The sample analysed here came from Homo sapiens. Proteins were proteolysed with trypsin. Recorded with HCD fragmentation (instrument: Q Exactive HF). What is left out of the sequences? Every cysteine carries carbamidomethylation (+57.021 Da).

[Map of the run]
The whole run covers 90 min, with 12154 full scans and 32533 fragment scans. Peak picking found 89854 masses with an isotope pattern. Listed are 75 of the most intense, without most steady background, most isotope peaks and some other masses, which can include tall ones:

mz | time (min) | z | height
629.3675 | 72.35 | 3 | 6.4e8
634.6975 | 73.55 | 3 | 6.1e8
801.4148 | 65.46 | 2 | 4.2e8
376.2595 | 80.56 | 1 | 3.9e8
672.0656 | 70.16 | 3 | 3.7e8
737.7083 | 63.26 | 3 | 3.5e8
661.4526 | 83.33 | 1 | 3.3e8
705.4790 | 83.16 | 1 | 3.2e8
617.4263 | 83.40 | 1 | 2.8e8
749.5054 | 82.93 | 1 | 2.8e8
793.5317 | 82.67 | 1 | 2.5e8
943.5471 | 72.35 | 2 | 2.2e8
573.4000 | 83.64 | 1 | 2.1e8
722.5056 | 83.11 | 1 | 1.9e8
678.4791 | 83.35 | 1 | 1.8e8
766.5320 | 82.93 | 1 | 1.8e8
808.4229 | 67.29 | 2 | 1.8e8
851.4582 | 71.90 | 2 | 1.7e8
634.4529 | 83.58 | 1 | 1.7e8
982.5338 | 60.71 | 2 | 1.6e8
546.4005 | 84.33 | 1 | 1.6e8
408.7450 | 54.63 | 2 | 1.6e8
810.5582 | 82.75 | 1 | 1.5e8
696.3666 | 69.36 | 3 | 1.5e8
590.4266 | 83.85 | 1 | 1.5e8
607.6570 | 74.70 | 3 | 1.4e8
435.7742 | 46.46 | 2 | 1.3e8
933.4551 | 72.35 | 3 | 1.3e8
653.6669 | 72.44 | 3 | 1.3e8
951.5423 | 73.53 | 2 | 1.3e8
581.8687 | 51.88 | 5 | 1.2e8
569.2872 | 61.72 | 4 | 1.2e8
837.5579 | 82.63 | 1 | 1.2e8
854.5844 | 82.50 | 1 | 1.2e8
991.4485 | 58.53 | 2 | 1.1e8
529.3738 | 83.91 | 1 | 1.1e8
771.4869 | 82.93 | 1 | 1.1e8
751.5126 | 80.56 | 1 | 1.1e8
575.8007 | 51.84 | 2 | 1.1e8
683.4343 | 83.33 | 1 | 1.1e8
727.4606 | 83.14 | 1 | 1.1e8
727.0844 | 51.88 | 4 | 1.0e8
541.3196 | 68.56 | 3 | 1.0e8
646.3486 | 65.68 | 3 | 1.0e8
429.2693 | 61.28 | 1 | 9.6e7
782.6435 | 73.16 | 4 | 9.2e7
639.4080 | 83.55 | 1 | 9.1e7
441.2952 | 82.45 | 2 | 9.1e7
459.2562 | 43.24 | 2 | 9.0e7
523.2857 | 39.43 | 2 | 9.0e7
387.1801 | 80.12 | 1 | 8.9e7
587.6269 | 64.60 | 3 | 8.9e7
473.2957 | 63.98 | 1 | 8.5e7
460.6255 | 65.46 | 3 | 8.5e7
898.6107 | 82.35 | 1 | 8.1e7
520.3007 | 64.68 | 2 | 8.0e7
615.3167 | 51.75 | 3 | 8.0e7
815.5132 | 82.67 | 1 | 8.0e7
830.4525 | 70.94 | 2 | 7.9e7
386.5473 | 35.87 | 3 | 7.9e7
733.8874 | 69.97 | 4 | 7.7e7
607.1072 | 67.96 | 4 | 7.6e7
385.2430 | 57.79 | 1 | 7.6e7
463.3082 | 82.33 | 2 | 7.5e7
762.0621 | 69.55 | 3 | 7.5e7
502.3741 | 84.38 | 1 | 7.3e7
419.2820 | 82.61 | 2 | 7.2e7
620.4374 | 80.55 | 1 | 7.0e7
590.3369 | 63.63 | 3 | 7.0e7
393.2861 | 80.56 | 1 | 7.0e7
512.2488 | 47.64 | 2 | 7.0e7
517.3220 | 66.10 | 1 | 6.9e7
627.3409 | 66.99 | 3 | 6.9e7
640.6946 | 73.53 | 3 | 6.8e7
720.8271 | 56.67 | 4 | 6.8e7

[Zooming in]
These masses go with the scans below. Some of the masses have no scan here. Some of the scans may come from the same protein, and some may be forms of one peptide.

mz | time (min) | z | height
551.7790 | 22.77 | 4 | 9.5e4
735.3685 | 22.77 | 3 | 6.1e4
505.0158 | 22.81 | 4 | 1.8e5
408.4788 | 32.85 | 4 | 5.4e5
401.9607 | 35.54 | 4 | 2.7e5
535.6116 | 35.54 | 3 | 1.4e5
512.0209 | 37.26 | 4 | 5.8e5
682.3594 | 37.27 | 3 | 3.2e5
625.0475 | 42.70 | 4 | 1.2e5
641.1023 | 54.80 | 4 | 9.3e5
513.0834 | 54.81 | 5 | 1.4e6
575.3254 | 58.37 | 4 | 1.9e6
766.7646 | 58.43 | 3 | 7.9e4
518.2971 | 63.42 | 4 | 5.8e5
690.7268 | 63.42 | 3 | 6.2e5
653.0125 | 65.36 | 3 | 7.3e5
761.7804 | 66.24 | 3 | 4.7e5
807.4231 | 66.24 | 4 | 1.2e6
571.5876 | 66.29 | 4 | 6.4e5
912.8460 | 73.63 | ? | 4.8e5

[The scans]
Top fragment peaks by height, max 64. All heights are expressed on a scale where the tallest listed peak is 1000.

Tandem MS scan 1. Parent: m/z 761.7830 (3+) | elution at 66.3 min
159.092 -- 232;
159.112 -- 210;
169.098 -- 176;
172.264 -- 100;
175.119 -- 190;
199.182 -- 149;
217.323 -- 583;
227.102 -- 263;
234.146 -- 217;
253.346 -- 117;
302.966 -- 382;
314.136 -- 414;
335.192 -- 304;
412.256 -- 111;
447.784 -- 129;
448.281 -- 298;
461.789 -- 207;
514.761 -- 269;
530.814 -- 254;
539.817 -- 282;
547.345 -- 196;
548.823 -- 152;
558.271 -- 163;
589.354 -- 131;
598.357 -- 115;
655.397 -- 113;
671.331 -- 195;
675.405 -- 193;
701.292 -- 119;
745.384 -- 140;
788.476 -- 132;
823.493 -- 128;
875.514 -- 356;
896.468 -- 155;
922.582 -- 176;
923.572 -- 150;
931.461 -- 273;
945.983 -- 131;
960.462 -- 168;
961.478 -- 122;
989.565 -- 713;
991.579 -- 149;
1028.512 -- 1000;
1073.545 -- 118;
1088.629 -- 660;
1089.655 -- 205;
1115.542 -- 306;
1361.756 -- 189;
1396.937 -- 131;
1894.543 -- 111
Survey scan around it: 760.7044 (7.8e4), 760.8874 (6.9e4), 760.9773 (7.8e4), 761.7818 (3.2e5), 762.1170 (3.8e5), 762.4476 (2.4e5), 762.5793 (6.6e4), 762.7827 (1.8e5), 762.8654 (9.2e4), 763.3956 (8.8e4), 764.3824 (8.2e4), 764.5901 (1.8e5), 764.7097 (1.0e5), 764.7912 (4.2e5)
Ions assigned: 159.092 (y3-H2O(2+)) | 169.098 (internal PA) | 227.102 (internal EP) | 234.146 (y2) | 335.192 (y3) | 412.256 (b8(2+)) | 448.281 (y4) | 461.789 (b9(2+)) | 539.817 (b11-H2O(2+)) | 547.345 (y5) | 548.823 (b11(2+)) | 589.354 (b12-H2O(2+)) | 598.357 (b12(2+)) | 675.405 (y6) | 788.476 (y7) | 823.493 (b8) | 875.514 (y8) | 922.582 (b9) | 989.565 (y9) | 991.579 (b10-H2O) | 1088.629 (y10) | 1361.756 (y13)
Peptide matches: {"KVAKVEPAVSSVVNSIQVLTSK": "99%"}

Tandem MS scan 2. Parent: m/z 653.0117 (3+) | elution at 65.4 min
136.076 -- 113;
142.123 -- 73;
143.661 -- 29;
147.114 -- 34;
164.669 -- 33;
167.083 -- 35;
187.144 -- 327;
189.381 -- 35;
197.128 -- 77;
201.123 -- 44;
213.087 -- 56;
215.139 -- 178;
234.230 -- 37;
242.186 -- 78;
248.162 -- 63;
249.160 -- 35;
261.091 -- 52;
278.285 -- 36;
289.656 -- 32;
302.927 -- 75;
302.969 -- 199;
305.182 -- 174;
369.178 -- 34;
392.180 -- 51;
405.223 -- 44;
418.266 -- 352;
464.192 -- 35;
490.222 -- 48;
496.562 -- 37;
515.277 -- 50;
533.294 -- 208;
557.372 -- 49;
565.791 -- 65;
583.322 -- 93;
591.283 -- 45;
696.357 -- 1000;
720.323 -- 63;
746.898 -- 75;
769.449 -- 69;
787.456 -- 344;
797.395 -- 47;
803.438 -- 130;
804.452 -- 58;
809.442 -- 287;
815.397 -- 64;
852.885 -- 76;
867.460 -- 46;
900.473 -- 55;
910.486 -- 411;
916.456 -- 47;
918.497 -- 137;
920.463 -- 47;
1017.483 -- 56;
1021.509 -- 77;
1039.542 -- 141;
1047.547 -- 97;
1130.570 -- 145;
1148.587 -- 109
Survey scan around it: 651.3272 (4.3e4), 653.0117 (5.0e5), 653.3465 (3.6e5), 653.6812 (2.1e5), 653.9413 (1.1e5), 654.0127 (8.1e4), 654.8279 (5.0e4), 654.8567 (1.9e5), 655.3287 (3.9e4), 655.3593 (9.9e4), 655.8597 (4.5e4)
Ions assigned: 136.076 (imm(Y)) | 147.114 (y1) | 187.144 (a2) | 197.128 (b2-H2O) | 201.123 (y4-NH3(2+)) | 215.139 (b2) | 242.186 (internal LK) | 248.162 (y2) | 261.091 (internal EM) | 305.182 (y3) | 392.180 (internal IYD) | 405.223 (y7(2+)) | 418.266 (y4) | 515.277 (y5-H2O) | 533.294 (y5) | 557.372 (b5) | 565.791 (b10-H2O(2+)) | 696.357 (y6) | 769.449 (b7-H2O) | 787.456 (b7) | 809.442 (y7) | 815.397 (y14(2+)) | 910.486 (y8) | 918.497 (b8) | 1021.509 (y9-H2O) | 1039.542 (y9) | 1047.547 (b9) | 1130.570 (b10-H2O) | 1148.587 (b10)
Peptide matches: {"LTLKTTEMETIYDLGTK": "99%"}

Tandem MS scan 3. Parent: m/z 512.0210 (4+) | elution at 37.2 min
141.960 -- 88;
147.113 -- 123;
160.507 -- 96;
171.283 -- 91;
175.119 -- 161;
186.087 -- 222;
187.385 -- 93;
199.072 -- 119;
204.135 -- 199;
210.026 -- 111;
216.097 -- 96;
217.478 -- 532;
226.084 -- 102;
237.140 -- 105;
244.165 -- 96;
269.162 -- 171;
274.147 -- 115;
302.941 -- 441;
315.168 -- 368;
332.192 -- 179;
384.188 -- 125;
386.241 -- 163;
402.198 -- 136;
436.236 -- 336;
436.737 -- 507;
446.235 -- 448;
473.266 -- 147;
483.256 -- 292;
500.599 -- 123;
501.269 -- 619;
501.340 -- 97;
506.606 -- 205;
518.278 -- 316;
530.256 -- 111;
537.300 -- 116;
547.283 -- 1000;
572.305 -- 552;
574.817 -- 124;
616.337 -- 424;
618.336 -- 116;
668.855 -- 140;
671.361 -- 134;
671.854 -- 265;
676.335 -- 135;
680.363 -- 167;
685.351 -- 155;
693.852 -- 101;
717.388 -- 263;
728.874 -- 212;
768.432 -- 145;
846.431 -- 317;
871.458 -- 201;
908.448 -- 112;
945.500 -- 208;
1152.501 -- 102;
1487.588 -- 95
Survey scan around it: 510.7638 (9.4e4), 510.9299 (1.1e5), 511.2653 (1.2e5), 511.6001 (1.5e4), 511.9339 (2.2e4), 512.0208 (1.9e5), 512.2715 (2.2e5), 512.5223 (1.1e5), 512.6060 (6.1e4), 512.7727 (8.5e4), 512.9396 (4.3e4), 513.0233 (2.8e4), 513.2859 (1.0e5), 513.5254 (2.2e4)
Ions assigned: 147.113 (y1) | 186.087 (internal AN) | 204.135 (y2) | 216.097 (internal TN) | 274.147 (y5(2+)) | 315.168 (b3) | 332.192 (y3) | 384.188 (b4-H2O) | 386.241 (internal GTKV) | 402.198 (b4) | 446.235 (y4) | 483.256 (b5-H2O) | 501.269 (b5) | 530.256 (y5-NH3) | 537.300 (y10(2+)) | 547.283 (y5) | 572.305 (b6) | 616.337 (y12(2+)) | 671.361 (y13-H2O(2+)) | 671.854 (y13-NH3(2+)) | 680.363 (y13(2+)) | 717.388 (y7) | 728.874 (y14-NH3(2+)) | 846.431 (y8) | 945.500 (y9)
Peptide matches: {"KADSVANQGTKVEGITNQGK": "99%"}

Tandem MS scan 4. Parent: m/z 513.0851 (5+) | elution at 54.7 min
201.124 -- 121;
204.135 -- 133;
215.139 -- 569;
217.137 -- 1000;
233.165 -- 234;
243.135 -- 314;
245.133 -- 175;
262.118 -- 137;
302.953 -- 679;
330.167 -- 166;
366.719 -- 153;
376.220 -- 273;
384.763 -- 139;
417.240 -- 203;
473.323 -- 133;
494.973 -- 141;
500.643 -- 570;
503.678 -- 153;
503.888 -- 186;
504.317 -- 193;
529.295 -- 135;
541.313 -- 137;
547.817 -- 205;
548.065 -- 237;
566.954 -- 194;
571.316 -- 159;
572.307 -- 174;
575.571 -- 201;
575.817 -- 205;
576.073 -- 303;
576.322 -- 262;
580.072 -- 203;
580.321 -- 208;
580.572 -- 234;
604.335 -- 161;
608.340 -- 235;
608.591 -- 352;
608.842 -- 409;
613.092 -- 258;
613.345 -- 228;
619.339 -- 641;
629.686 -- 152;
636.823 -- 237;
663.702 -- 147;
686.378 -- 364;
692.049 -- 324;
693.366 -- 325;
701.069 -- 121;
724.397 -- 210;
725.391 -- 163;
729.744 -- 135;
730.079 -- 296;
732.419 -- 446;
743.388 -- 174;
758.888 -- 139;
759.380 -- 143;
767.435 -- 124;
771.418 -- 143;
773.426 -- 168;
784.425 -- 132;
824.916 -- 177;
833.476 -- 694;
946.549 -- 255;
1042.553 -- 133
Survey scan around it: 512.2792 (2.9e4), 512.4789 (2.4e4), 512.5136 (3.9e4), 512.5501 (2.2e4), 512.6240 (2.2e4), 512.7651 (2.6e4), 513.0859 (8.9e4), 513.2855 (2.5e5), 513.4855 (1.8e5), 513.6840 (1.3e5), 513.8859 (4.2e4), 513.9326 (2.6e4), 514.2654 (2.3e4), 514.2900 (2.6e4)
Ions assigned: 204.135 (y2) | 217.137 (a2) | 245.133 (b2) | 330.167 (internal IES) | 366.719 (y7(2+)) | 376.220 (y4) | 417.240 (y8(2+)) | 504.317 (y5) | 619.339 (y6) | 629.686 (y18(3+)) | 701.069 (y20(3+)) | 730.079 (y21(3+)) | 732.419 (y7) | 758.888 (b14(2+)) | 833.476 (y8) | 946.549 (y9)
Peptide matches: {"MIESLTKDKVQAGDVITIDKATGK": "99%"}

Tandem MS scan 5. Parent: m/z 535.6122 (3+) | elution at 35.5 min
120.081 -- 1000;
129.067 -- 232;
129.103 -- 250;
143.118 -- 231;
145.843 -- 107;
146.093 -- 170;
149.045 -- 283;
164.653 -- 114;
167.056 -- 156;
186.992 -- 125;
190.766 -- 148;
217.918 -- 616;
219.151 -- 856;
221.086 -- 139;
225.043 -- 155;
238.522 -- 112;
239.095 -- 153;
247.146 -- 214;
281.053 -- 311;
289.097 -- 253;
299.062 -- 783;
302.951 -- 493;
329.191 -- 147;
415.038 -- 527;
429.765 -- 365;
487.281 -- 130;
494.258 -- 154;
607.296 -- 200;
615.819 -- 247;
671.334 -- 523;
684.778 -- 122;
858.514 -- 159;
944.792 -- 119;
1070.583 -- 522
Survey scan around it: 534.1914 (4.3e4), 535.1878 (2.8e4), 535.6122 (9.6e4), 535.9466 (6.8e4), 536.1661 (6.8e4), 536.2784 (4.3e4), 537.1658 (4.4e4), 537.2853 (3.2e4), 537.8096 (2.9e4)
Ions assigned: 120.081 (imm(F)) | 129.103 (y1-H2O) | 219.151 (a2) | 247.146 (b2) | 289.097 (internal QC) | 429.765 (y7(2+)) | 487.281 (y8(2+)) | 607.296 (y10-NH3(2+)) | 615.819 (y10(2+)) | 671.334 (y11-NH3(2+)) | 858.514 (y7) | 1070.583 (y9)
Peptide matches: {"FVQCPDGELQKRK": "90%"}

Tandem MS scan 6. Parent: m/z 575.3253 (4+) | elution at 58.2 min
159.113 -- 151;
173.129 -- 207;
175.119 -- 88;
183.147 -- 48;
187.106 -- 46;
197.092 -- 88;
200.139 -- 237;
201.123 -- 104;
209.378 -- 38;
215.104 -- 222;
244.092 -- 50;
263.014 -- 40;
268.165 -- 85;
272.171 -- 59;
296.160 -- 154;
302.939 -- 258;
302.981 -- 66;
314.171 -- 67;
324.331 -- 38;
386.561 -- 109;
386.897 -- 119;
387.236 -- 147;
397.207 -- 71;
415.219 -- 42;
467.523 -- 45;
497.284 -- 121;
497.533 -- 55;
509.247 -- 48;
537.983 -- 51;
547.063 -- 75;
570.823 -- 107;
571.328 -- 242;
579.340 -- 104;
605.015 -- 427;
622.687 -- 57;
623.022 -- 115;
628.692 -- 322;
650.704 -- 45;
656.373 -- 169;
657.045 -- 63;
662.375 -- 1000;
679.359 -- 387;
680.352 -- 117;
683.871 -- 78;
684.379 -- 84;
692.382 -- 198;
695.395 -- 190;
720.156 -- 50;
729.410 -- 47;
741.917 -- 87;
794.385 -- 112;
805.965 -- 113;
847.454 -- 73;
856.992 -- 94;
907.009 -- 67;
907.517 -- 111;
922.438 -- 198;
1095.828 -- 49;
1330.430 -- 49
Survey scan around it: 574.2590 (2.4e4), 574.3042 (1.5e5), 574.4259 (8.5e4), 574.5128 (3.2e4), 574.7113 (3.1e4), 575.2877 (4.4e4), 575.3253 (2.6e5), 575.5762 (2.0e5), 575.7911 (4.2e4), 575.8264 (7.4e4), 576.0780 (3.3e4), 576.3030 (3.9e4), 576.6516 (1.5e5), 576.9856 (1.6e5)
Ions assigned: 173.129 (internal TV-CO) | 175.119 (y1) | 187.106 (a2) | 197.092 (b2-H2O) | 201.123 (internal TV) | 215.104 (b2) | 296.160 (b3-H2O) | 314.171 (b3) | 386.561 (y9(3+)) | 386.897 (y9(3+) M+1) | 387.236 (y6(2+)) | 397.207 (b4-H2O) | 415.219 (b4) | 547.063 (y19(4+)) | 570.823 (parent-H2O(4+)) | 571.328 (y14(3+)) | 579.340 (y9(2+)) | 605.015 (y15(3+)) | 628.692 (y16(3+)) | 656.373 (y5-H2O) | 662.375 (y17(3+)) | 683.871 (y11-NH3(2+)) | 684.379 (y11-NH3(2+) M+1) | 692.382 (y11(2+)) | 695.395 (y18(3+)) | 741.917 (y12(2+)) | 805.965 (y13(2+)) | 907.009 (y15(2+)) | 907.517 (y15(2+) M+1)
Peptide matches: {"[Acetyl]-ATVTATTKVPEIRDVTRIER": "99%"}

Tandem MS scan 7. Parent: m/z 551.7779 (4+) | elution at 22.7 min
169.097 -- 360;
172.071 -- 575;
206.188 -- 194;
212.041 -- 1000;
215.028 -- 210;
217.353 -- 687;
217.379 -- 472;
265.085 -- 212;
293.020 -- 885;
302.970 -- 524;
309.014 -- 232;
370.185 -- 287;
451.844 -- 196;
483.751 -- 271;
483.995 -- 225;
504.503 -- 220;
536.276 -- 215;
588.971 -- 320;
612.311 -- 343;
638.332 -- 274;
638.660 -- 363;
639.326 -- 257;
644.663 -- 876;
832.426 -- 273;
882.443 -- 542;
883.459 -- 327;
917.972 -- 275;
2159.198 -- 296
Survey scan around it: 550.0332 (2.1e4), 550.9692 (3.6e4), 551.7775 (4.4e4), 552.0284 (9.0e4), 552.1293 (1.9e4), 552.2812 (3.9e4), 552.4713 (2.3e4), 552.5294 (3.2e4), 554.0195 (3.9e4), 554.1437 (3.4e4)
Ions assigned: 172.071 (b2) | 483.751 (y19(4+)) | 612.311 (y18(3+)) | 638.332 (y12(2+)) | 644.663 (y19(3+)) | 882.443 (y17(2+)) | 917.972 (y18(2+))
Peptide matches: {"GNTPATGTTQGKKAEGTQNQSK": "60%"}

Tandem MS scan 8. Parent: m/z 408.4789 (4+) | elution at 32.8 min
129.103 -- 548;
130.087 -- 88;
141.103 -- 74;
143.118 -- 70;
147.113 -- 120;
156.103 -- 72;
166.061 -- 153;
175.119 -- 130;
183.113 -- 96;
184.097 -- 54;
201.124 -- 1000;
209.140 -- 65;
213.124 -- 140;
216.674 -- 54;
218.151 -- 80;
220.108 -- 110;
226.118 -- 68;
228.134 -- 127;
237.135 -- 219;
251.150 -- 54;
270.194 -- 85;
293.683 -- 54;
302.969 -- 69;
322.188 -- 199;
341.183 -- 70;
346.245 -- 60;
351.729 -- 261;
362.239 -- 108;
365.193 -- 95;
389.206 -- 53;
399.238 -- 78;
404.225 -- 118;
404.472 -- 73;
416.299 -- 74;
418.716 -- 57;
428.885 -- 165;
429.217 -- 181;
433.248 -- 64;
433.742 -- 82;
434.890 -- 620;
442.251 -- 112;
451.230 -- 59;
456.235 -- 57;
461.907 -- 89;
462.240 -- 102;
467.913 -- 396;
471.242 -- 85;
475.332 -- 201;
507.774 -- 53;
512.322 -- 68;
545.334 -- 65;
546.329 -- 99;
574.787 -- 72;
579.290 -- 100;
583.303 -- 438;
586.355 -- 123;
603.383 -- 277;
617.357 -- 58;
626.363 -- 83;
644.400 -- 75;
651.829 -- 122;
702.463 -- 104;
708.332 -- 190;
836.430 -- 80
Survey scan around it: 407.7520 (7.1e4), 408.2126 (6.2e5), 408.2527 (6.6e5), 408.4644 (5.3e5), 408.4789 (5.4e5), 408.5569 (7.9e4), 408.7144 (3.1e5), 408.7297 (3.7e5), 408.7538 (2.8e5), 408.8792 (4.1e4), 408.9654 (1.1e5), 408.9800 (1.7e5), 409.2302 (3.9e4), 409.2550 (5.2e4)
Ions assigned: 129.103 (y1-H2O) | 130.087 (y1-NH3) | 147.113 (y1) | 201.124 (y2-NH3) | 218.151 (y2) | 270.194 (b2) | 341.183 (y12(4+)) | 346.245 (y3) | 399.238 (b3) | 404.225 (parent-NH3(4+)) | 404.472 (parent-NH3(4+) M+1) | 429.217 (b11(3+)) | 433.248 (b7-H2O(2+)) | 433.742 (b7-NH3(2+)) | 442.251 (b7(2+)) | 507.774 (b8(2+)) | 512.322 (b4) | 546.329 (y5) | 617.357 (y6) | 626.363 (b5)
Peptide matches: {"LRELNKEMAAEKAK": "99%"}
Probable second peptide in the scan: DLVHSNKKEQEFR (4+), giving 175.119 (y1) | 322.188 (y2) | 451.230 (y3) | 579.290 (y4) | 708.332 (y5) | 836.430 (y6)

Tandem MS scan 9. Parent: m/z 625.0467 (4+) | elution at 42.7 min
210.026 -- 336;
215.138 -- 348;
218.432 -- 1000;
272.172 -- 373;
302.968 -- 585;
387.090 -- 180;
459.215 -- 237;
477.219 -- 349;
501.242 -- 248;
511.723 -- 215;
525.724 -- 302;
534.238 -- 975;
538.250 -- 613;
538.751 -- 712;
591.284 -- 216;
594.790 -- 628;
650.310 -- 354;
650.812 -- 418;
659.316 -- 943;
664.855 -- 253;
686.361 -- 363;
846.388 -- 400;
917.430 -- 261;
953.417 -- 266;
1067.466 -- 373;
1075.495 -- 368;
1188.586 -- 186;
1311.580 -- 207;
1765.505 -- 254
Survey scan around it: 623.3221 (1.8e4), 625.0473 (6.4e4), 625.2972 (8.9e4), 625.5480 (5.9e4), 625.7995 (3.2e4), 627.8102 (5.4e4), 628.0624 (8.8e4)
Ions assigned: 459.215 (y7(2+)) | 477.219 (b9(2+)) | 501.242 (y3) | 525.724 (b10-NH3(2+)) | 534.238 (b10(2+)) | 538.250 (y9(2+)) | 538.751 (y9(2+) M+1) | 594.790 (y10(2+)) | 650.310 (y11-H2O(2+)) | 650.812 (y11-NH3(2+)) | 659.316 (y11(2+)) | 686.361 (y5) | 846.388 (y6) | 917.430 (y7) | 953.417 (b9) | 1067.466 (b10) | 1075.495 (y9) | 1188.586 (y10)
Peptide matches: {"TGVHHYSGNNIELGTACGKYYR": "90%"}

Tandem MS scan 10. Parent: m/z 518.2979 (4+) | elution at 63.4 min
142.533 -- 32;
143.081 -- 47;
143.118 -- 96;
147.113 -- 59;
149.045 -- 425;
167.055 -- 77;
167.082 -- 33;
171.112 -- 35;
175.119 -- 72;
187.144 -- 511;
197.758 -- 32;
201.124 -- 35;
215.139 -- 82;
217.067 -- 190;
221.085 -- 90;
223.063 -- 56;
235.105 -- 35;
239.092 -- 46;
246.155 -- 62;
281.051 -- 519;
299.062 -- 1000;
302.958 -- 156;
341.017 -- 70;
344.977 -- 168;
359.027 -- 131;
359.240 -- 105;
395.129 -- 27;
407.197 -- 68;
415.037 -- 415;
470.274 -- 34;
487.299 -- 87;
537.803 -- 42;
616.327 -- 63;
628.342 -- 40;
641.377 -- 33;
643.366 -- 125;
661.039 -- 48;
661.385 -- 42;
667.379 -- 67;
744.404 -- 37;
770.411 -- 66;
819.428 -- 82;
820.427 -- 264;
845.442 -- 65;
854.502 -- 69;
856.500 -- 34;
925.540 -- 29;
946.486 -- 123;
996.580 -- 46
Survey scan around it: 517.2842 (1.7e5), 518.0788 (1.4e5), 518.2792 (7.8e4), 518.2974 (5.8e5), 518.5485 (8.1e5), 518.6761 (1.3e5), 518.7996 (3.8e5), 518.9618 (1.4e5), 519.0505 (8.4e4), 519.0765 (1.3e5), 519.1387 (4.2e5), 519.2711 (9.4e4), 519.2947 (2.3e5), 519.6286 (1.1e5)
Ions assigned: 143.081 (b2) | 175.119 (y1) | 246.155 (y2) | 359.240 (y3) | 470.274 (y4-NH3) | 487.299 (y4) | 537.803 (y9(2+)) | 641.377 (b6) | 643.366 (y16(3+)) | 744.404 (y6) | 770.411 (b7) | 845.442 (y7) | 946.486 (y8) | 996.580 (b9)
Peptide matches: {"AATRLQELLKTTQEQLAR": "99%"}

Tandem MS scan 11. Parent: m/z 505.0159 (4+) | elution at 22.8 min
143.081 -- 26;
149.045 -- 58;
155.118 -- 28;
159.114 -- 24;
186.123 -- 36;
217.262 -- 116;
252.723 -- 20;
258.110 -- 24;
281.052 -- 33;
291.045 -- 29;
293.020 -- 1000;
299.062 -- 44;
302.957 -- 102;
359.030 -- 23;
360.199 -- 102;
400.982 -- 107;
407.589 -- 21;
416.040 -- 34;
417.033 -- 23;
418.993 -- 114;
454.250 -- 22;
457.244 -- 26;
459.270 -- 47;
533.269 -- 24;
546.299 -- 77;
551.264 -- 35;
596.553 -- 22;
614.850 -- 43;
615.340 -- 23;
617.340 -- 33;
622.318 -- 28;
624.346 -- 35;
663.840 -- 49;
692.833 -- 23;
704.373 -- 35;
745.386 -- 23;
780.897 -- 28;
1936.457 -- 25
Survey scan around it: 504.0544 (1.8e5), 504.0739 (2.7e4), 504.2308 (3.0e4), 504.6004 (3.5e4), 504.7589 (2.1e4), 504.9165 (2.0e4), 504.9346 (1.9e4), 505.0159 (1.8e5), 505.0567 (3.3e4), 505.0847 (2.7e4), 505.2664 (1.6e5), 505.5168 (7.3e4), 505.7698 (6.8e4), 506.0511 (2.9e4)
Ions assigned: 360.199 (y3) | 457.244 (b5) | 459.270 (y4) | 546.299 (y5) | 615.340 (y12-H2O(2+)) | 617.340 (y6) | 624.346 (y12(2+)) | 704.373 (y7) | 745.386 (y14(2+)) | 780.897 (y15(2+))
Peptide matches: {"KADAAANQGKKTESASVQGR": "90%"}

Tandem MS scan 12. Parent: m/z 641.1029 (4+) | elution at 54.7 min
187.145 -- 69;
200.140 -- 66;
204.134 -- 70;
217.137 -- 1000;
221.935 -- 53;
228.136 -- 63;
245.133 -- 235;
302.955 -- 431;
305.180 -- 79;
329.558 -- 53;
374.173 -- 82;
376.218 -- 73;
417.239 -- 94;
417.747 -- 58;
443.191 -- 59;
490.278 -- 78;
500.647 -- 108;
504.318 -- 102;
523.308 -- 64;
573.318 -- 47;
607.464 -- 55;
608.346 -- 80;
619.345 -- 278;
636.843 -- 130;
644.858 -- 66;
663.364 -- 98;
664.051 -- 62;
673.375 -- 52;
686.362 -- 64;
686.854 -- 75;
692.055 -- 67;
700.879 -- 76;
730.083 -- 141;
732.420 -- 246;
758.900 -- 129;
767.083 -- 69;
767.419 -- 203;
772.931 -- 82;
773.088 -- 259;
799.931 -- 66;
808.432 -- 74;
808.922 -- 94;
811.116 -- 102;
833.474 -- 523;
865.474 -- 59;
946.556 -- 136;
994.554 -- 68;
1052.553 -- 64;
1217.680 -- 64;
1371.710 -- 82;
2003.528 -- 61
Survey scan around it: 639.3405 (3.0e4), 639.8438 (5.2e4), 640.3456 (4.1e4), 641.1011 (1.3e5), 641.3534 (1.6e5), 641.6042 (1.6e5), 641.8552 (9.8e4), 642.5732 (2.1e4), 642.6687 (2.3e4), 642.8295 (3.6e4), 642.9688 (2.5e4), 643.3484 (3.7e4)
The same neutral mass as scan 4, in a different charge state and at about the same time. The peaks in common include scan 4's y4, y5, y6, y7, y8, y8(2+), y9 and y21(3+).
Ions assigned: 200.140 (internal KA) | 204.134 (y2) | 217.137 (a2) | 228.136 (internal VQ) | 245.133 (b2) | 305.180 (y3) | 374.173 (b3) | 376.218 (y4) | 417.239 (y8(2+)) | 443.191 (b4-H2O) | 504.318 (y5) | 523.308 (y10(2+)) | 573.318 (b10(2+)) | 619.345 (y6) | 636.843 (parent-NH3(4+)) | 644.858 (y13(2+)) | 663.364 (y19(3+)) | 730.083 (y21(3+)) | 732.420 (y7) | 758.900 (b14(2+)) | 773.088 (y22(3+)) | 808.432 (b15(2+)) | 833.474 (y8) | 946.556 (y9) | 994.554 (y19(2+)) | 1217.680 (y12)
Peptide matches: {"MIESLTKDKVQAGDVITIDKATGK": "99%"}

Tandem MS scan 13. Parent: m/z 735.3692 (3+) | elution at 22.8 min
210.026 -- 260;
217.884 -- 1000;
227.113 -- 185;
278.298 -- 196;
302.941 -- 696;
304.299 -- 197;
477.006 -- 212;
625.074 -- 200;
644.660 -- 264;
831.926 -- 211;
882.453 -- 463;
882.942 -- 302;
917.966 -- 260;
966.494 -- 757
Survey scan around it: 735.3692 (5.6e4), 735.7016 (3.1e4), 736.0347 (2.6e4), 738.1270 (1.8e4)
Ions assigned: 644.660 (y19(3+)) | 831.926 (y16(2+)) | 882.453 (y17(2+)) | 917.966 (y18(2+)) | 966.494 (y19(2+))
Peptide matches: {"GNTPATGTTQGKKAEGTQNQSK": "60%"}

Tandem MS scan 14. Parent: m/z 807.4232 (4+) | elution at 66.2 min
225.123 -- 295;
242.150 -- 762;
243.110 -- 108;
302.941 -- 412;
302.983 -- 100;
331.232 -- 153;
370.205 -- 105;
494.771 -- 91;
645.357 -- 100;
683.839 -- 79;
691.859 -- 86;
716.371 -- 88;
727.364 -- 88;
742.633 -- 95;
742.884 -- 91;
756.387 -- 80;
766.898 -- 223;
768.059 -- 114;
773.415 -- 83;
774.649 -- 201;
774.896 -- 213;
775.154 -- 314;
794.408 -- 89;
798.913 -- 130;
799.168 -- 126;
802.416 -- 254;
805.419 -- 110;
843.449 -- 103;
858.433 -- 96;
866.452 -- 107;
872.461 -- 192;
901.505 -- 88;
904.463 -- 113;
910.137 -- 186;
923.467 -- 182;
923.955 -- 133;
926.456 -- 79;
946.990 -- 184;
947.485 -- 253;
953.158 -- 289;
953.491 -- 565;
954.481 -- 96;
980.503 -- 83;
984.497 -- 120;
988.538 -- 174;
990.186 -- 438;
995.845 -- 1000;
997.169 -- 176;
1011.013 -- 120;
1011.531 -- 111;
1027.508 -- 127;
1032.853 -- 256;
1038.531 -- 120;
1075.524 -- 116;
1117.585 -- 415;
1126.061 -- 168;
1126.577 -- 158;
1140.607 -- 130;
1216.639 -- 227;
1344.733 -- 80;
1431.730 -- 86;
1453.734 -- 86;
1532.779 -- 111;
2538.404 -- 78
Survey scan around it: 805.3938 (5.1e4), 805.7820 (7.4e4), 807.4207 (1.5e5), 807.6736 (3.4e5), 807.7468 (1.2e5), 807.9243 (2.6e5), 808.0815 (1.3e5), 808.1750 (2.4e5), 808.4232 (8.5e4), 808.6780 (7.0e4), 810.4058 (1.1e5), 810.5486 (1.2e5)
Ions assigned: 225.123 (b2-NH3) | 242.150 (b2) | 243.110 (internal NQ) | 331.232 (y3) | 370.205 (b3) | 494.771 (y9(2+)) | 645.357 (y6) | 716.371 (y13(2+)) | 756.387 (y7-NH3) | 766.898 (y14(2+)) | 773.415 (y7) | 802.416 (y15(2+)) | 805.419 (y22(3+)) | 866.452 (y16(2+)) | 901.505 (y8) | 910.137 (y25(3+)) | 923.467 (y17(2+)) | 953.158 (y26(3+)) | 953.491 (y26(3+) M+1) | 988.538 (y9) | 995.845 (y27(3+)) | 1027.508 (b28(3+)) | 1038.531 (y28(3+)) | 1117.585 (y10) | 1216.639 (y11) | 1344.733 (y12) | 1431.730 (y13) | 1532.779 (y14)
Peptide matches: {"LQQENSILRDALNQATSQVESKQNAELAK": "99%"}

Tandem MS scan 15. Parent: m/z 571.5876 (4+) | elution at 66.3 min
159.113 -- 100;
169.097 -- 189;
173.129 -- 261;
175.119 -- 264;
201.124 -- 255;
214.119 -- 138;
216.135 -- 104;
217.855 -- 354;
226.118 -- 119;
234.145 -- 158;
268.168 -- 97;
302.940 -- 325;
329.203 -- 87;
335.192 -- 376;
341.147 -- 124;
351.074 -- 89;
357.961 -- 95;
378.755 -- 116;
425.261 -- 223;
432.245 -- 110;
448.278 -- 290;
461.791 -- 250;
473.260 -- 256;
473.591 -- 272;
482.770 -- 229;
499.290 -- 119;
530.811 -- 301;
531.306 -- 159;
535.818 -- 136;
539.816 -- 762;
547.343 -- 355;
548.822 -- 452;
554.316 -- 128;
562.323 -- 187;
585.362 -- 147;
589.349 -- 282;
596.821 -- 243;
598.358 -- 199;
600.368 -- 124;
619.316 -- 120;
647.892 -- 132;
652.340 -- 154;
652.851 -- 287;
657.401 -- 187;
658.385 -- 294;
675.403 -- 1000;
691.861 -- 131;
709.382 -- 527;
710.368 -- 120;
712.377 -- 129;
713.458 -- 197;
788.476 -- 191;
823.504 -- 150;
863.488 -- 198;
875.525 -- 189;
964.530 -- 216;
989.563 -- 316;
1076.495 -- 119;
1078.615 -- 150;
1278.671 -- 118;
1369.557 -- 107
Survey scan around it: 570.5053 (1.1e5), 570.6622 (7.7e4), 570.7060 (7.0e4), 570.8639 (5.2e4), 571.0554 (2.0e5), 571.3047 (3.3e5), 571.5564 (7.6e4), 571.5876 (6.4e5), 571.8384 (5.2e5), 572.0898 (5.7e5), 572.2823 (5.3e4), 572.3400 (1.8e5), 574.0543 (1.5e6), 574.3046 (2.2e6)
The same neutral mass as scan 1, at another charge and at about the same time. Recurring here: that scan's b12(2+), y2, y3, y4, y5, y6, y8 and y9.
Ions assigned: 169.097 (internal PA) | 173.129 (internal SI-CO) | 201.124 (internal SI) | 214.119 (internal VN) | 216.135 (y2-H2O) | 234.145 (y2) | 268.168 (internal PAV) | 329.203 (y6-H2O(2+)) | 335.192 (y3) | 448.278 (y4) | 461.791 (b9(2+)) | 499.290 (b15(3+)) | 535.818 (y10-H2O(2+)) | 539.816 (b11-H2O(2+)) | 547.343 (y5) | 548.822 (b11(2+)) | 589.349 (b12-H2O(2+)) | 598.358 (b12(2+)) | 647.892 (b13(2+)) | 657.401 (y6-H2O) | 658.385 (y6-NH3) | 675.403 (y6) | 823.504 (b8) | 875.525 (y8) | 989.563 (y9) | 1078.615 (b11-H2O)
Peptide matches: {"KVAKVEPAVSSVVNSIQVLTSK": "99%"}

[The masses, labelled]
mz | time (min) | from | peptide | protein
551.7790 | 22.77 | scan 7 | GNTPATGTTQGKKAEGTQNQSK (uncertain) | RRBP1, if the peptide is right
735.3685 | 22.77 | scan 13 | GNTPATGTTQGKKAEGTQNQSK (uncertain) | RRBP1, if the peptide is right
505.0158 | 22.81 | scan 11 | KADAAANQGKKTESASVQGR | RRBP1
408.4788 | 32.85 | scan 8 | LRELNKEMAAEKAK | RRBP1
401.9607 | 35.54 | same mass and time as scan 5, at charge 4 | FVQCPDGELQKRK | RUVBL2
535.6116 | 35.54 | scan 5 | FVQCPDGELQKRK | RUVBL2
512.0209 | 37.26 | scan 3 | KADSVANQGTKVEGITNQGK | RRBP1
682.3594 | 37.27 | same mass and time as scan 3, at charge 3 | KADSVANQGTKVEGITNQGK | RRBP1
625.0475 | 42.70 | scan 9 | TGVHHYSGNNIELGTACGKYYR | RPL30
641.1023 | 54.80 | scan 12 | MIESLTKDKVQAGDVITIDKATGK | RUVBL2
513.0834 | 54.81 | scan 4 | MIESLTKDKVQAGDVITIDKATGK | RUVBL2
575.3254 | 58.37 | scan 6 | [Acetyl]-ATVTATTKVPEIRDVTRIER | RUVBL2
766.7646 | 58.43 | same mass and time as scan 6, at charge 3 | [Acetyl]-ATVTATTKVPEIRDVTRIER | RUVBL2
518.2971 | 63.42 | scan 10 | AATRLQELLKTTQEQLAR | RRBP1
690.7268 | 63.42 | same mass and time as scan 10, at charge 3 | AATRLQELLKTTQEQLAR | RRBP1
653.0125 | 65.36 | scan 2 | LTLKTTEMETIYDLGTK | RUVBL2
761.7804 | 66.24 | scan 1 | KVAKVEPAVSSVVNSIQVLTSK | RRBP1
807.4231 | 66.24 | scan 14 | LQQENSILRDALNQATSQVESKQNAELAK | RRBP1
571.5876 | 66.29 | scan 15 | KVAKVEPAVSSVVNSIQVLTSK | RRBP1
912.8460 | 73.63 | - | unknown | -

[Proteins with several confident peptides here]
- Scans 1, 3, 8, 10, 11, 14 and 15: 6 peptides of Ribosome-binding protein 1 (RRBP1, Q9P2E9). These scans cover residues 145-166, 549-568, 589-608, 723-736, 798-826 and 1366-1383 of its 1410 residues. Scans 7 and 13 may belong here too.
- Scans 2, 4, 5, 6 and 12: 4 peptides of RuvB-like 2 (RUVBL2, Q9Y230). These scans cover residues 2-21, 161-201 and 224-236 of its 463 residues.